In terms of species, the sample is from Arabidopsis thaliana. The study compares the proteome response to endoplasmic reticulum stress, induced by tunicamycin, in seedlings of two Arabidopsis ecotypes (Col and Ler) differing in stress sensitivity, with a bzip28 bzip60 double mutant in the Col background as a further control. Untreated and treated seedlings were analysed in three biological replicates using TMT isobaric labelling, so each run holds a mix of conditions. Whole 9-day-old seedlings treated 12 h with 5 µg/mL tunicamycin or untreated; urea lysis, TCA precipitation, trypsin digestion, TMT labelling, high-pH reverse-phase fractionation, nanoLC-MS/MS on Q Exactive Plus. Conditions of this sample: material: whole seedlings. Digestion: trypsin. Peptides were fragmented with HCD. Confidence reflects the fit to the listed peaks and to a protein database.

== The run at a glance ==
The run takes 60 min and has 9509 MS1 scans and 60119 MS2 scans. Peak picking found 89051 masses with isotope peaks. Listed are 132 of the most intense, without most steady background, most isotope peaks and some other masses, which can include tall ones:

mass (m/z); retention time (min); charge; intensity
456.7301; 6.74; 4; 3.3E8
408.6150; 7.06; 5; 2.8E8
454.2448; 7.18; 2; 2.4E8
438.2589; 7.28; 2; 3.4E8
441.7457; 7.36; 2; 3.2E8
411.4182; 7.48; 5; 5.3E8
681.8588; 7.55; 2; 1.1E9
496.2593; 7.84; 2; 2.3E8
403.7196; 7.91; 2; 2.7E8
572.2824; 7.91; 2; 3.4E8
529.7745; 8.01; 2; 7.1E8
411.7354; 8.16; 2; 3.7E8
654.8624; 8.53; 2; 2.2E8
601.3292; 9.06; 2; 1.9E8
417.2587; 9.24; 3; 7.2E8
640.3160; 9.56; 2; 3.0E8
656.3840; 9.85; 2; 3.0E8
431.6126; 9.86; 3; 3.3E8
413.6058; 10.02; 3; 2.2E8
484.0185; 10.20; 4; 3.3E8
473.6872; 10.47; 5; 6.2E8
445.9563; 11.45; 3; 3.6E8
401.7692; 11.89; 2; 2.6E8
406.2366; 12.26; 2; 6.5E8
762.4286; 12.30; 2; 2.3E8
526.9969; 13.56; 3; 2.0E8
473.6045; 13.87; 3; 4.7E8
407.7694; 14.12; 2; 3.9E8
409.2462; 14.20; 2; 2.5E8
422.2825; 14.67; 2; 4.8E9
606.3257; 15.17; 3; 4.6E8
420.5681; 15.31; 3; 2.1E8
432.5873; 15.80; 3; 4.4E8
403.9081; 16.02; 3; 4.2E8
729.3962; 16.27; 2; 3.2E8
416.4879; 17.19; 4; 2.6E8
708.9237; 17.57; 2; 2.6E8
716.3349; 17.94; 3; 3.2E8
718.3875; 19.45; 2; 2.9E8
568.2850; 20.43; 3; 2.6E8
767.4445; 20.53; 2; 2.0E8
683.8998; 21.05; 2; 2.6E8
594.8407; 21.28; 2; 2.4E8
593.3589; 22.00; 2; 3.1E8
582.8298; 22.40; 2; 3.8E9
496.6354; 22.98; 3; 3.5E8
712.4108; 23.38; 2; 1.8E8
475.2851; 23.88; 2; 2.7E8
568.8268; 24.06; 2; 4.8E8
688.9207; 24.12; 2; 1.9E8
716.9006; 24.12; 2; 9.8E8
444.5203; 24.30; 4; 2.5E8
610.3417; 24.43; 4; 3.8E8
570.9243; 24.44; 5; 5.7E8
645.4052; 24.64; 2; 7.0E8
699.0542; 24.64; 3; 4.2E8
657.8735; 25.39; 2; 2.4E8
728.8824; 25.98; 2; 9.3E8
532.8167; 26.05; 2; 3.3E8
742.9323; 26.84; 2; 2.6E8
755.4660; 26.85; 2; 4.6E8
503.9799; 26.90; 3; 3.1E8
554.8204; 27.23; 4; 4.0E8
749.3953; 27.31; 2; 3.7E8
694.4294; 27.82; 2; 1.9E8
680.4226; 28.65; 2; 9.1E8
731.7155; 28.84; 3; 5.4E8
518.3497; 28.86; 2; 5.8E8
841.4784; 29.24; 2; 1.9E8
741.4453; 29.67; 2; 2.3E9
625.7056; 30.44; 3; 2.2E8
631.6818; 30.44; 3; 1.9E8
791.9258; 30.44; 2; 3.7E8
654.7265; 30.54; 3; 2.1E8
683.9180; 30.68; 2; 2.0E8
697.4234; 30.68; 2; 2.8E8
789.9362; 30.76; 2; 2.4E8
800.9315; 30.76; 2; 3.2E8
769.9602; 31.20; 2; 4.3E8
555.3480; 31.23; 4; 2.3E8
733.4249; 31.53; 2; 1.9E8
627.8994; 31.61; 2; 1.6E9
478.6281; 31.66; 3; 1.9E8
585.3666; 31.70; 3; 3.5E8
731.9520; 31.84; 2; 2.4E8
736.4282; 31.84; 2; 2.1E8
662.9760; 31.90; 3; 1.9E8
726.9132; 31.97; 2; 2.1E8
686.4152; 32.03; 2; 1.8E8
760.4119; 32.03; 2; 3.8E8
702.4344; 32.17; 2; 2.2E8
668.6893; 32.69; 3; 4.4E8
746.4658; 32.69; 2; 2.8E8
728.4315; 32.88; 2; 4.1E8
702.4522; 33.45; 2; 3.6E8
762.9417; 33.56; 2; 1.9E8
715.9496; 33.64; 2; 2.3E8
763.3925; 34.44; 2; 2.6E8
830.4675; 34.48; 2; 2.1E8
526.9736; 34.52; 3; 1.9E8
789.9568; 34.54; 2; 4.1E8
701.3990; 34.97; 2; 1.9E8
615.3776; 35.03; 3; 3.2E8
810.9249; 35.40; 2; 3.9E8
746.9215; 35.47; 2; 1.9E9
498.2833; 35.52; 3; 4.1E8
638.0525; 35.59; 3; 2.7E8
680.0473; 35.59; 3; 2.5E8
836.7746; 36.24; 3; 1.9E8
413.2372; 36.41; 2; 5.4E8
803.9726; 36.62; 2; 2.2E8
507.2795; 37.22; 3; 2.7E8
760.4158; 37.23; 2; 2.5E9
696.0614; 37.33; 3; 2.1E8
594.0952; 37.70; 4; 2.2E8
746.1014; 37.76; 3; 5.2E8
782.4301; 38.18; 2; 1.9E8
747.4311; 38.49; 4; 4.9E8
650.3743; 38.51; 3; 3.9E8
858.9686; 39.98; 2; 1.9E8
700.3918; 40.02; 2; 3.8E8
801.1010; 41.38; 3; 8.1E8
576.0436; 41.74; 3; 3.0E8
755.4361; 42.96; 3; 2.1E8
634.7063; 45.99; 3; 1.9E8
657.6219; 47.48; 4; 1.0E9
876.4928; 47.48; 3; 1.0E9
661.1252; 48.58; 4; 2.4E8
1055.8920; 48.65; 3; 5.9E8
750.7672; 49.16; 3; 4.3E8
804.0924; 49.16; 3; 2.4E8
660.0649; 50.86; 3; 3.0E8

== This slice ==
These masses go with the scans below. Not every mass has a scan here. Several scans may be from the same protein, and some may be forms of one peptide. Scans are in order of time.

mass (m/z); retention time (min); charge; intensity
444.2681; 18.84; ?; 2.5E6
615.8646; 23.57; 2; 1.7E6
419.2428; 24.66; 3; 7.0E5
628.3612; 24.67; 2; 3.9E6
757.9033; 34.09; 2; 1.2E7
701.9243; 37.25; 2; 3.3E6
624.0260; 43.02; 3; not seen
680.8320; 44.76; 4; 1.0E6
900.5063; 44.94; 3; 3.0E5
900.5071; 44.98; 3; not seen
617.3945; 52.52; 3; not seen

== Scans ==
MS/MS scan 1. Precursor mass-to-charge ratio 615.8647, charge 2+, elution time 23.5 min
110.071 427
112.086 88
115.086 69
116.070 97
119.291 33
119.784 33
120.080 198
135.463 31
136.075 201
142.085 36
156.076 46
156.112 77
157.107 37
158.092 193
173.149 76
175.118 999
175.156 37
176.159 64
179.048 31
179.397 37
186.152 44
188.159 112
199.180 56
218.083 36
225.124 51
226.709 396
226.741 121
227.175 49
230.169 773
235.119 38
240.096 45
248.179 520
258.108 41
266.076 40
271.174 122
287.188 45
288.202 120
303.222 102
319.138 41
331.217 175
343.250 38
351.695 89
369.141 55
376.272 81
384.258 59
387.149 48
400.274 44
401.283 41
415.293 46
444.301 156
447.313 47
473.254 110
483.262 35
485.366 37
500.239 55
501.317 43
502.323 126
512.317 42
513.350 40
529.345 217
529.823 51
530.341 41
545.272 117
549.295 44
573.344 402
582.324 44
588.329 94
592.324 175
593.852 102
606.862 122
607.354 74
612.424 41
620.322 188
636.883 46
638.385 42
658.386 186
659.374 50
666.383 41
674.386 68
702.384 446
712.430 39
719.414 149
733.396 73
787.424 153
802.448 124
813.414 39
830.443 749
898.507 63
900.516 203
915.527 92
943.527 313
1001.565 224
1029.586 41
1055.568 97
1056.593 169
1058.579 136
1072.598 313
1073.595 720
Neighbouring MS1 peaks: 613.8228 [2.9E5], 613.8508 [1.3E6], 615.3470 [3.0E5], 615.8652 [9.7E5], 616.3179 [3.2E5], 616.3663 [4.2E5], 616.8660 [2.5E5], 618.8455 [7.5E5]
Candidate: [TMT6plex]-TLEEQLLR
Confidence: 99%
Protein: Plastoglobule-localized metallopeptidase 48, chloroplastic (PGM48, Q9LSC4)
Explained peaks:
| m/z | ion |
|---|---|
| 175.118 | y1 |
| 288.202 | y2 |
| 401.283 | y3 |
| 529.345 | y4 |
| 658.386 | y5 |
| 787.424 | y6 |
| 900.516 | y7 |
| 331.217 | b1 |
| 444.301 | b2 |
| 573.344 | b3 |
| 702.384 | b4 |
| 830.443 | b5 |
| 943.527 | b6 |
| 157.107 | y1-H2O |
| 158.092 | y1-NH3 |
| 271.174 | y2-NH3 |
| 384.258 | y3-NH3 |
| 512.317 | y4-NH3 |
| 813.414 | b5-NH3 |
| 303.222 | a1 |
| 674.386 | a4 |
| 802.448 | a5 |
| 915.527 | a6 |
| 606.862 | parent-H2O 2+ |
| 607.354 | parent-NH3 2+ |
| 369.141 | EEQ-H2O internal |
| 387.149 | EEQ internal |
| 500.239 | LEEQ internal |
| 112.086 | R-NH3 immonium |
| 230.169 | cleaved tag |
| 530.341 | y4 isotope |

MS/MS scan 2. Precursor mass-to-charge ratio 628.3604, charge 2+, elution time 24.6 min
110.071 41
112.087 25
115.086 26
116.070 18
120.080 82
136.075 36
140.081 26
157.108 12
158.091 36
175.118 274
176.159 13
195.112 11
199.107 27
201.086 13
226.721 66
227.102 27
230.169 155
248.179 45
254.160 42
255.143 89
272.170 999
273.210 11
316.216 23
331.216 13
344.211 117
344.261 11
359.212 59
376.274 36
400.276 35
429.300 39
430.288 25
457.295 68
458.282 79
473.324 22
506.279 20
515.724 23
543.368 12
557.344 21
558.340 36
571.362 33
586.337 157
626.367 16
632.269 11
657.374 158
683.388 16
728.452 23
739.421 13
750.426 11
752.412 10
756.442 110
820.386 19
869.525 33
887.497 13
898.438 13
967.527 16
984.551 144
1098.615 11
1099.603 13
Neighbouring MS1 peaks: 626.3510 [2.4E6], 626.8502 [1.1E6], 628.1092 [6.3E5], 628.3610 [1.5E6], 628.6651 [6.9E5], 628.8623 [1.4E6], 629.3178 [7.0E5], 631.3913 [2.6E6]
Candidate: [TMT6plex]-NLEAVIDPR
Confidence: 99%
Protein: Protein EDS1L (EDS1, Q9XF23)
Explained peaks:
| m/z | ion |
|---|---|
| 175.118 | y1 |
| 272.170 | y2 |
| 344.211 | b1 |
| 457.295 | b2 |
| 586.337 | b3 |
| 657.374 | b4 |
| 756.442 | b5 |
| 869.525 | b6 |
| 984.551 | b7 |
| 157.108 | y1-H2O |
| 158.091 | y1-NH3 |
| 254.160 | y2-H2O |
| 255.143 | y2-NH3 |
| 739.421 | b5-NH3 |
| 967.527 | b7-NH3 |
| 316.216 | a1 |
| 429.300 | a2 |
| 558.340 | a3 |
| 728.452 | a5 |
| 201.086 | EA internal |
| 112.087 | R-NH3 immonium |
| 230.169 | cleaved tag |

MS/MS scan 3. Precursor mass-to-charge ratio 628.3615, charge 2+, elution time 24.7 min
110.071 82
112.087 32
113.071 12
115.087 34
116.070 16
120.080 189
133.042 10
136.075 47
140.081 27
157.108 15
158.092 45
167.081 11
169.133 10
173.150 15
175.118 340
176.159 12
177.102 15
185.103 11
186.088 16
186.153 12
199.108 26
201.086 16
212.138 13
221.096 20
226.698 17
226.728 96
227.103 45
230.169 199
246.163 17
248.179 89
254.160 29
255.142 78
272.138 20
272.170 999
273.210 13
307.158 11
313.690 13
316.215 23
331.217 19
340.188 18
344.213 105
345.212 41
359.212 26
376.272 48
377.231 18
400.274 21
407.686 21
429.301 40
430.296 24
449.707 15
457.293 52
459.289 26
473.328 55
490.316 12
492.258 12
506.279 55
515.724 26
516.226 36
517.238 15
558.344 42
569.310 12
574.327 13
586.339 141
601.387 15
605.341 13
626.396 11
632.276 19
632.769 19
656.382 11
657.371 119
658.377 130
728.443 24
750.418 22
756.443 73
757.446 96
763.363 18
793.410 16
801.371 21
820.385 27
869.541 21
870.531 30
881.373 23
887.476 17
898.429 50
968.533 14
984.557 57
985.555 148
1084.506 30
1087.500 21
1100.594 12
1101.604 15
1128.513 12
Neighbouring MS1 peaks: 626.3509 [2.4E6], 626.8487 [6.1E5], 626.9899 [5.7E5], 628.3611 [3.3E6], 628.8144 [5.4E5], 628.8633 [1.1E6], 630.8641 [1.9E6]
The same precursor as scan 2 and at about the same time. Recurring here: that scan's b1, b2, b3, b4, b5, b7, y1 and y2.
Candidate: [TMT6plex]-NLEAVIDPR
Confidence: 99%
Protein: Protein EDS1L (EDS1, Q9XF23)
Explained peaks:
| m/z | ion |
|---|---|
| 175.118 | y1 |
| 272.170 | y2 |
| 344.213 | b1 |
| 457.293 | b2 |
| 586.339 | b3 |
| 657.371 | b4 |
| 756.443 | b5 |
| 984.557 | b7 |
| 157.108 | y1-H2O |
| 158.092 | y1-NH3 |
| 254.160 | y2-H2O |
| 255.142 | y2-NH3 |
| 569.310 | b3-NH3 |
| 316.215 | a1 |
| 429.301 | a2 |
| 558.344 | a3 |
| 728.443 | a5 |
| 201.086 | EA internal |
| 112.087 | R-NH3 immonium |
| 230.169 | cleaved tag |
| 345.212 | b1 isotope |
| 430.296 | a2 isotope |

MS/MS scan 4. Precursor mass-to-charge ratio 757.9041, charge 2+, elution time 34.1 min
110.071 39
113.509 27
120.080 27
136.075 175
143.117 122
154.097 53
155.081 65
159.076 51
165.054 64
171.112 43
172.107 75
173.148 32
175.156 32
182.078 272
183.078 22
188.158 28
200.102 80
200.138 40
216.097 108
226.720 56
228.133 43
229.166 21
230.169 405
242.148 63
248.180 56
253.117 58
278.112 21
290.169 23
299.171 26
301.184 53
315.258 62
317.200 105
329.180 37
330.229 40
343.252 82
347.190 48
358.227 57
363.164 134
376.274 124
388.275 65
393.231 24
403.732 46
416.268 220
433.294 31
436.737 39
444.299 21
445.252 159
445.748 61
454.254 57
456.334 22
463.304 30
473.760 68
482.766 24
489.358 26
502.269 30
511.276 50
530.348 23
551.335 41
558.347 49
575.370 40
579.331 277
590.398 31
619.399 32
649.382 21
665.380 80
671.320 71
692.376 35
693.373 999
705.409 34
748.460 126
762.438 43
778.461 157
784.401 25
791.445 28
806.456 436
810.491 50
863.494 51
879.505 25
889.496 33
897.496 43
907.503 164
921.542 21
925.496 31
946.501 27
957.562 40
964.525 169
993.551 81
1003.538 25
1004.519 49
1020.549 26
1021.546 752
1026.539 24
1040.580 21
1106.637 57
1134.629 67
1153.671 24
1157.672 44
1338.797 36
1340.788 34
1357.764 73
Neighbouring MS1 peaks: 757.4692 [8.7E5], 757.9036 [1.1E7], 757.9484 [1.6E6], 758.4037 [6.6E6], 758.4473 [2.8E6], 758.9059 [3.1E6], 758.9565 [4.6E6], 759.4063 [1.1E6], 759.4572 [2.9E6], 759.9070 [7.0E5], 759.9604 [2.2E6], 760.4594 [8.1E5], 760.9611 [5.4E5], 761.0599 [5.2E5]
Candidate: [TMT6plex]-SVYNITGGIQAY
Confidence: 99%
Protein: Rhodanese-like/PpiC domain-containing protein 12, chloroplastic (At5g19370, Q93WI0)
Explained peaks:
| m/z | ion |
|---|---|
| 182.078 | y1 |
| 253.117 | y2 |
| 317.200 | b1 |
| 416.268 | b2 |
| 579.331 | b3 |
| 693.373 | b4 |
| 806.456 | b5 |
| 907.503 | b6 |
| 964.525 | b7 |
| 1021.546 | b8 |
| 1134.629 | b9 |
| 363.164 | y3-H2O |
| 889.496 | b6-H2O |
| 1003.538 | b8-H2O |
| 1004.519 | b8-NH3 |
| 388.275 | a2 |
| 551.335 | a3 |
| 665.380 | a4 |
| 778.461 | a5 |
| 879.505 | a6 |
| 993.551 | a8 |
| 1106.637 | a9 |
| 143.117 | GI-CO internal |
| 159.076 | TG internal |
| 171.112 | GI internal |
| 172.107 | QA-CO internal |
| 200.102 | QA internal |
| 200.138 | NI-CO internal |
| 216.097 | TGG internal |
| 228.133 | NI internal |
| 242.148 | IQ internal |
| 278.112 | YN internal |
| 299.171 | GIQ internal |
| 329.180 | NIT internal |
| 136.075 | Y immonium |
| 230.169 | cleaved tag |

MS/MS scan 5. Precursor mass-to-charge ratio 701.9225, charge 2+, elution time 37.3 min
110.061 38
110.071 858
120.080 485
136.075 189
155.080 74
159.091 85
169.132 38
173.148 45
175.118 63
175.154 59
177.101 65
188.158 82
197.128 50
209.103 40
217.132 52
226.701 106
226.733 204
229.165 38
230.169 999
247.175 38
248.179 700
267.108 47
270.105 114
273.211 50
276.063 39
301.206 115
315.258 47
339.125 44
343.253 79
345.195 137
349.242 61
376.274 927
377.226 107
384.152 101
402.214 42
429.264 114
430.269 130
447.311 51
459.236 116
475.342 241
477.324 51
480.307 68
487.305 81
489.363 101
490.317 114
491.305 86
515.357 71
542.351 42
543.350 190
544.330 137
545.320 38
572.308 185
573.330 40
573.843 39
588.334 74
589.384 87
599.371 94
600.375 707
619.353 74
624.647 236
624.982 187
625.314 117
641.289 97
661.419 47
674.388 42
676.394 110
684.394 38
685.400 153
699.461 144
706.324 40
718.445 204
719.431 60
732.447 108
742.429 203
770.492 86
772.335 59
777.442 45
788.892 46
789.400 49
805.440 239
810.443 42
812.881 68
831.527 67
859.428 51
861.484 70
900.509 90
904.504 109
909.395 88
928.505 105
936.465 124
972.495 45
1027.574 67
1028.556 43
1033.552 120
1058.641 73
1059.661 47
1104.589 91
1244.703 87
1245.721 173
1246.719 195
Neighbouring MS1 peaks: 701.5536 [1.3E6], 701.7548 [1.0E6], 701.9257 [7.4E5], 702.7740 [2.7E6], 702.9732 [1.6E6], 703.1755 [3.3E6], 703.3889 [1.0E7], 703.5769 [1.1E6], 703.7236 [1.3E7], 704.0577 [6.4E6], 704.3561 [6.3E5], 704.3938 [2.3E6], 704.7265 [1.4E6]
Candidate: [TMT6plex]-DGGILGWVK[TMT6plex]
Confidence: 99%
Protein: Rhodanese-like/PpiC domain-containing protein 12, chloroplastic (At5g19370, Q93WI0)
Explained peaks:
| m/z | ion |
|---|---|
| 376.274 | y1 |
| 475.342 | y2 |
| 661.419 | y3 |
| 718.445 | y4 |
| 831.527 | y5 |
| 1058.641 | y8 |
| 345.195 | b1 |
| 402.214 | b2 |
| 459.236 | b3 |
| 685.400 | b5 |
| 742.429 | b6 |
| 928.505 | b7 |
| 1027.574 | b8 |
| 900.509 | a7 |
| 159.091 | W immonium |
| 230.169 | cleaved tag |
| 1059.661 | y8 isotope |

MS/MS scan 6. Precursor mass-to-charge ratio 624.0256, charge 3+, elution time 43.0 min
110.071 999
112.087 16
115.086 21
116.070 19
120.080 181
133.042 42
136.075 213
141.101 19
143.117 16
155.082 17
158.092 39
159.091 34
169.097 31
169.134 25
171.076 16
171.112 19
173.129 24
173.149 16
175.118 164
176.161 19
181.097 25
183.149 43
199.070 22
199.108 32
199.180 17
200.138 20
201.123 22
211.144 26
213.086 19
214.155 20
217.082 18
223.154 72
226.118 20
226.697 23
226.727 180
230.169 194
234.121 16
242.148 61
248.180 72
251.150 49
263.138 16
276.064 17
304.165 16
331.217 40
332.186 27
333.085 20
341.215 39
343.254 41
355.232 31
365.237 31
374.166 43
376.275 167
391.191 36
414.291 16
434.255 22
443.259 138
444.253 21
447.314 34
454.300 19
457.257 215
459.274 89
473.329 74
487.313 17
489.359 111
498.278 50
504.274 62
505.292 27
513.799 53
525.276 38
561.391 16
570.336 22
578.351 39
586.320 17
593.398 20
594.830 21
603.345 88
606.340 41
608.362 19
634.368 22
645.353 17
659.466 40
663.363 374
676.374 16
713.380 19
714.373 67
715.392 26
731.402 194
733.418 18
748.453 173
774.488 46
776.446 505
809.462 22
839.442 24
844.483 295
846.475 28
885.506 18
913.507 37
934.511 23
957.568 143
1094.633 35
Candidate: [TMT6plex]-TQFGLHLLQVLSER
Confidence: 99%
Protein: Rhodanese-like/PpiC domain-containing protein 12, chloroplastic (At5g19370, Q93WI0)
Explained peaks:
| m/z | ion |
|---|---|
| 175.118 | y1 |
| 391.191 | y3 |
| 504.274 | y4 |
| 603.345 | y5 |
| 731.402 | y6 |
| 844.483 | y7 |
| 957.568 | y8 |
| 1094.633 | y9 |
| 331.217 | b1 |
| 459.274 | b2 |
| 606.340 | b3 |
| 663.363 | b4 |
| 776.446 | b5 |
| 913.507 | b6 |
| 457.257 | b6 2+ |
| 513.799 | b7 2+ |
| 570.336 | b8 2+ |
| 634.368 | b9 2+ |
| 158.092 | y1-NH3 |
| 374.166 | y3-NH3 |
| 586.320 | y5-NH3 |
| 714.373 | y6-NH3 |
| 645.353 | b4-H2O |
| 505.292 | b7-NH3 2+ |
| 578.351 | a3 |
| 748.453 | a5 |
| 885.506 | a6 |
| 143.117 | GL-CO internal |
| 171.112 | GL internal |
| 173.129 | LS-CO internal |
| 199.070 | SE-H2O internal |
| 201.123 | LS internal |
| 214.155 | LQ-CO internal |
| 217.082 | SE internal |
| 223.154 | LH-CO internal |
| 242.148 | LQ internal |
| 251.150 | LH internal |
| 341.215 | LQV internal |
| 355.232 | LLQ internal |
| 454.300 | LLQV internal |
| 110.071 | H immonium |
| 112.087 | R-NH3 immonium |
| 120.080 | F immonium |
| 230.169 | cleaved tag |

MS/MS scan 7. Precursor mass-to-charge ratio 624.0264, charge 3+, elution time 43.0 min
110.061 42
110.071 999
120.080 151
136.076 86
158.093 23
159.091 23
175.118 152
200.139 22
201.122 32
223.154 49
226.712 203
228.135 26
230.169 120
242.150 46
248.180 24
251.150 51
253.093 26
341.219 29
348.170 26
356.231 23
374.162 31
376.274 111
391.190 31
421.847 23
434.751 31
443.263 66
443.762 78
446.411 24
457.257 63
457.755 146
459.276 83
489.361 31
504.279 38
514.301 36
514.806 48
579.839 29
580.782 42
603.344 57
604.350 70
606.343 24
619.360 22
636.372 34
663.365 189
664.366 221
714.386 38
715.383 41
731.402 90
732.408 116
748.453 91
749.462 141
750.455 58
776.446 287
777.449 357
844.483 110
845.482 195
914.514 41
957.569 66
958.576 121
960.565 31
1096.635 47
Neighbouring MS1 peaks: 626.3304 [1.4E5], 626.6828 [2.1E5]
The same precursor as scan 6 and at about the same time. The peaks in common include scan 6's b6 2+, y1, y3, y4, y5, y6, y7 and y8.
Candidate: [TMT6plex]-TQFGLHLLQVLSER
Confidence: 99%
Protein: Rhodanese-like/PpiC domain-containing protein 12, chloroplastic (At5g19370, Q93WI0)
Explained peaks:
| m/z | ion |
|---|---|
| 175.118 | y1 |
| 391.190 | y3 |
| 504.279 | y4 |
| 603.344 | y5 |
| 731.402 | y6 |
| 844.483 | y7 |
| 957.569 | y8 |
| 459.276 | b2 |
| 606.343 | b3 |
| 663.365 | b4 |
| 776.446 | b5 |
| 457.257 | b6 2+ |
| 158.093 | y1-NH3 |
| 374.162 | y3-NH3 |
| 748.453 | a5 |
| 200.139 | QV-CO internal |
| 201.122 | LS internal |
| 223.154 | LH-CO internal |
| 228.135 | QV internal |
| 242.150 | LQ internal |
| 251.150 | LH internal |
| 341.219 | LQV internal |
| 110.071 | H immonium |
| 120.080 | F immonium |
| 230.169 | cleaved tag |

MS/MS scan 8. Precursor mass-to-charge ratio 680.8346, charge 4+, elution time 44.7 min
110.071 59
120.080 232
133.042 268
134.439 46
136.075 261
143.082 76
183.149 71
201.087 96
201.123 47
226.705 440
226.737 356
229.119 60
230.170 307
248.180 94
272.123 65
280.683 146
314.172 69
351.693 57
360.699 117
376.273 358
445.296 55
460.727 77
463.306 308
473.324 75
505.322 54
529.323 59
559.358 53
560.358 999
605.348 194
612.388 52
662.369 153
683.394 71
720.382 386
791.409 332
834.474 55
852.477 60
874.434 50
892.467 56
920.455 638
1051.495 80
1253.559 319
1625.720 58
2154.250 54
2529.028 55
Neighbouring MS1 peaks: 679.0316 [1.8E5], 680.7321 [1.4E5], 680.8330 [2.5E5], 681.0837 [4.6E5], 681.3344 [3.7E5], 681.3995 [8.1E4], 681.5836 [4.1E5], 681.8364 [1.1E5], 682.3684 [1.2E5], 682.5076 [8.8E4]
Candidate: [TMT6plex]-FLDGEEMSDLAAEYSIC[Carbamidomethyl]PSK[TMT6plex]
Confidence: 99%
Protein: Rhodanese-like/PpiC domain-containing protein 12, chloroplastic (At5g19370, Q93WI0)
Explained peaks:
| m/z | ion |
|---|---|
| 376.273 | y1 |
| 463.306 | y2 |
| 560.358 | y3 |
| 280.683 | y3 2+ |
| 720.382 | y4 |
| 360.699 | y4 2+ |
| 605.348 | b3 |
| 662.369 | b4 |
| 791.409 | b5 |
| 920.455 | b6 |
| 1051.495 | b7 |
| 1253.559 | b9 |
| 445.296 | y2-H2O |
| 351.693 | y4-H2O 2+ |
| 892.467 | a6 |
| 143.082 | AA internal |
| 201.087 | AE internal |
| 201.123 | SI internal |
| 229.119 | LD internal |
| 272.123 | AAE internal |
| 120.080 | F immonium |
| 133.042 | C(cam) immonium |
| 136.075 | Y immonium |
| 230.170 | cleaved tag |

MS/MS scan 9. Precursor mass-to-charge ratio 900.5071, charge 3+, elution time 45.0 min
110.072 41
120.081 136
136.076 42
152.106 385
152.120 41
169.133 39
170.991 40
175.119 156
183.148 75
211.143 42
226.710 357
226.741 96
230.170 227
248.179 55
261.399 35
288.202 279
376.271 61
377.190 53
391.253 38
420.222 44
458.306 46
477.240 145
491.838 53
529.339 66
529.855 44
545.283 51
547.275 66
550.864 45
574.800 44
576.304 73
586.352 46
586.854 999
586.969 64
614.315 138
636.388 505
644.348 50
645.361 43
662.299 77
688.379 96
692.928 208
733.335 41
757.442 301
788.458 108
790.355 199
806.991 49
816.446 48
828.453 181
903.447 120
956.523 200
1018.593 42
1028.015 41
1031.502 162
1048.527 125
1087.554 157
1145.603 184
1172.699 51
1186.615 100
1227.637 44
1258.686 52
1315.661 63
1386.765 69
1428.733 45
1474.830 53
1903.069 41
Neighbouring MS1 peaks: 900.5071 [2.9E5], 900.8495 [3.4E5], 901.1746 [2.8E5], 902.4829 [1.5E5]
Candidate: [TMT6plex]-K[TMT6plex]LNTAADVLEVMGAPLAGSDLR
Confidence: 99%
Protein: hypothetical protein (AT9943_LOCUS13789, A0A7G2EUJ5)
Explained peaks:
| m/z | ion |
|---|---|
| 175.119 | y1 |
| 288.202 | y2 |
| 547.275 | y5 |
| 828.453 | y8 |
| 956.523 | y10 |
| 1087.554 | y11 |
| 1186.615 | y12 |
| 1315.661 | y13 |
| 1428.733 | y14 |
| 458.306 | b4 2+ |
| 529.339 | b6 2+ |
| 1172.699 | b7 |
| 586.854 | b7 2+ |
| 636.388 | b8 2+ |
| 692.928 | b9 2+ |
| 757.442 | b10 2+ |
| 806.991 | b11 2+ |
| 1048.527 | y21-NH3 2+ |
| 183.148 | PL-CO internal |
| 211.143 | PL internal |
| 230.170 | cleaved tag |

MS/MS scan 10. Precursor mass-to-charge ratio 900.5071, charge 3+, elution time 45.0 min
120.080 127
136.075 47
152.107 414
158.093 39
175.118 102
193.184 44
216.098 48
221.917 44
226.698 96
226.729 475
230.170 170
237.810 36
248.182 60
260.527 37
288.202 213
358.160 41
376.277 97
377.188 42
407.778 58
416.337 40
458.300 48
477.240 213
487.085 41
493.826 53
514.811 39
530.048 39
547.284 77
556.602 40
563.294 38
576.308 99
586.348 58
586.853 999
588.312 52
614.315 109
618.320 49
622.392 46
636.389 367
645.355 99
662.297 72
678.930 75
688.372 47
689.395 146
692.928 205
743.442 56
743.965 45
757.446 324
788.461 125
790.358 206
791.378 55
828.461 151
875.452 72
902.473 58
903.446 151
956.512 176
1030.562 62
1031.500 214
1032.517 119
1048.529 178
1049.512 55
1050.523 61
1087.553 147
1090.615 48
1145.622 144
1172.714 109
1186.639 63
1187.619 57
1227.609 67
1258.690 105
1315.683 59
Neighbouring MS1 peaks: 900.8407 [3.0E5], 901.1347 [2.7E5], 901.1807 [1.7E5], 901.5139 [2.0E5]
Same precursor as scan 9 and at about the same time. The peaks in common include scan 9's y1, y2, y5, y8, y10, y11, y12 and y13.
Candidate: [TMT6plex]-K[TMT6plex]LNTAADVLEVMGAPLAGSDLR
Confidence: 99%
Protein: hypothetical protein (AT9943_LOCUS13789, A0A7G2EUJ5)
Explained peaks:
| m/z | ion |
|---|---|
| 175.118 | y1 |
| 288.202 | y2 |
| 547.284 | y5 |
| 618.320 | y6 |
| 828.461 | y8 |
| 956.512 | y10 |
| 1087.553 | y11 |
| 1186.639 | y12 |
| 1315.683 | y13 |
| 407.778 | b3 2+ |
| 458.300 | b4 2+ |
| 493.826 | b5 2+ |
| 1172.714 | b7 |
| 586.853 | b7 2+ |
| 636.389 | b8 2+ |
| 692.928 | b9 2+ |
| 757.446 | b10 2+ |
| 158.093 | y1-NH3 |
| 1048.529 | y21-NH3 2+ |
| 216.098 | NT internal |
| 230.170 | cleaved tag |

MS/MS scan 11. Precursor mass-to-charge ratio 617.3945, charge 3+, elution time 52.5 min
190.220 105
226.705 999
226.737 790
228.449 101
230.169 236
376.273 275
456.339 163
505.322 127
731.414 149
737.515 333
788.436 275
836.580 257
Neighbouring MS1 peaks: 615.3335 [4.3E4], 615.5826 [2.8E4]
Candidate: [TMT6plex]-LIPALVIIGPEEK[TMT6plex]
Confidence: 99%
Protein: Probable nucleoredoxin 3 (At4g31240, Q8VZQ0)
Explained peaks:
| m/z | ion |
|---|---|
| 376.273 | y1 |
| 505.322 | y2 |
| 731.414 | y4 |
| 788.436 | y5 |
| 456.339 | b2 |
| 737.515 | b5 |
| 836.580 | b6 |
| 230.169 | cleaved tag |

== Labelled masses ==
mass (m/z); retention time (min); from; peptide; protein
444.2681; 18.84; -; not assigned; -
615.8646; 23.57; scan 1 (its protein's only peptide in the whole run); [TMT6plex]-TLEEQLLR; PGM48 (rests on one peptide)
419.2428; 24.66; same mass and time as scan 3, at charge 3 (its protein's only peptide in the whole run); [TMT6plex]-NLEAVIDPR; EDS1 (rests on one peptide)
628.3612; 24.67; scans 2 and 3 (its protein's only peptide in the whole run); [TMT6plex]-NLEAVIDPR; EDS1 (rests on one peptide)
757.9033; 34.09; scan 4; [TMT6plex]-SVYNITGGIQAY; At5g19370
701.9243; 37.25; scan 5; [TMT6plex]-DGGILGWVK[TMT6plex]; At5g19370
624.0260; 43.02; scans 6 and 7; [TMT6plex]-TQFGLHLLQVLSER; At5g19370
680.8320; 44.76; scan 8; [TMT6plex]-FLDGEEMSDLAAEYSIC[Carbamidomethyl]PSK[TMT6plex]; At5g19370
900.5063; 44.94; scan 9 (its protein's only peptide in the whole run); [TMT6plex]-K[TMT6plex]LNTAADVLEVMGAPLAGSDLR; hypothetical protein (A0A7G2EUJ5) (rests on one peptide)
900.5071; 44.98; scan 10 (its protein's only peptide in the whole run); [TMT6plex]-K[TMT6plex]LNTAADVLEVMGAPLAGSDLR; hypothetical protein (A0A7G2EUJ5) (rests on one peptide)
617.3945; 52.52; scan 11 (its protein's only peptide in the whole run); [TMT6plex]-LIPALVIIGPEEK[TMT6plex]; At4g31240 (rests on one peptide)

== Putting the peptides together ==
- Scans 4, 5, 6, 7 and 8: 4 peptides of Rhodanese-like/PpiC domain-containing protein 12, chloroplastic (At5g19370, Q93WI0). These scans cover residues 118-137, 139-147, 172-185 and 277-288 of its 299 residues.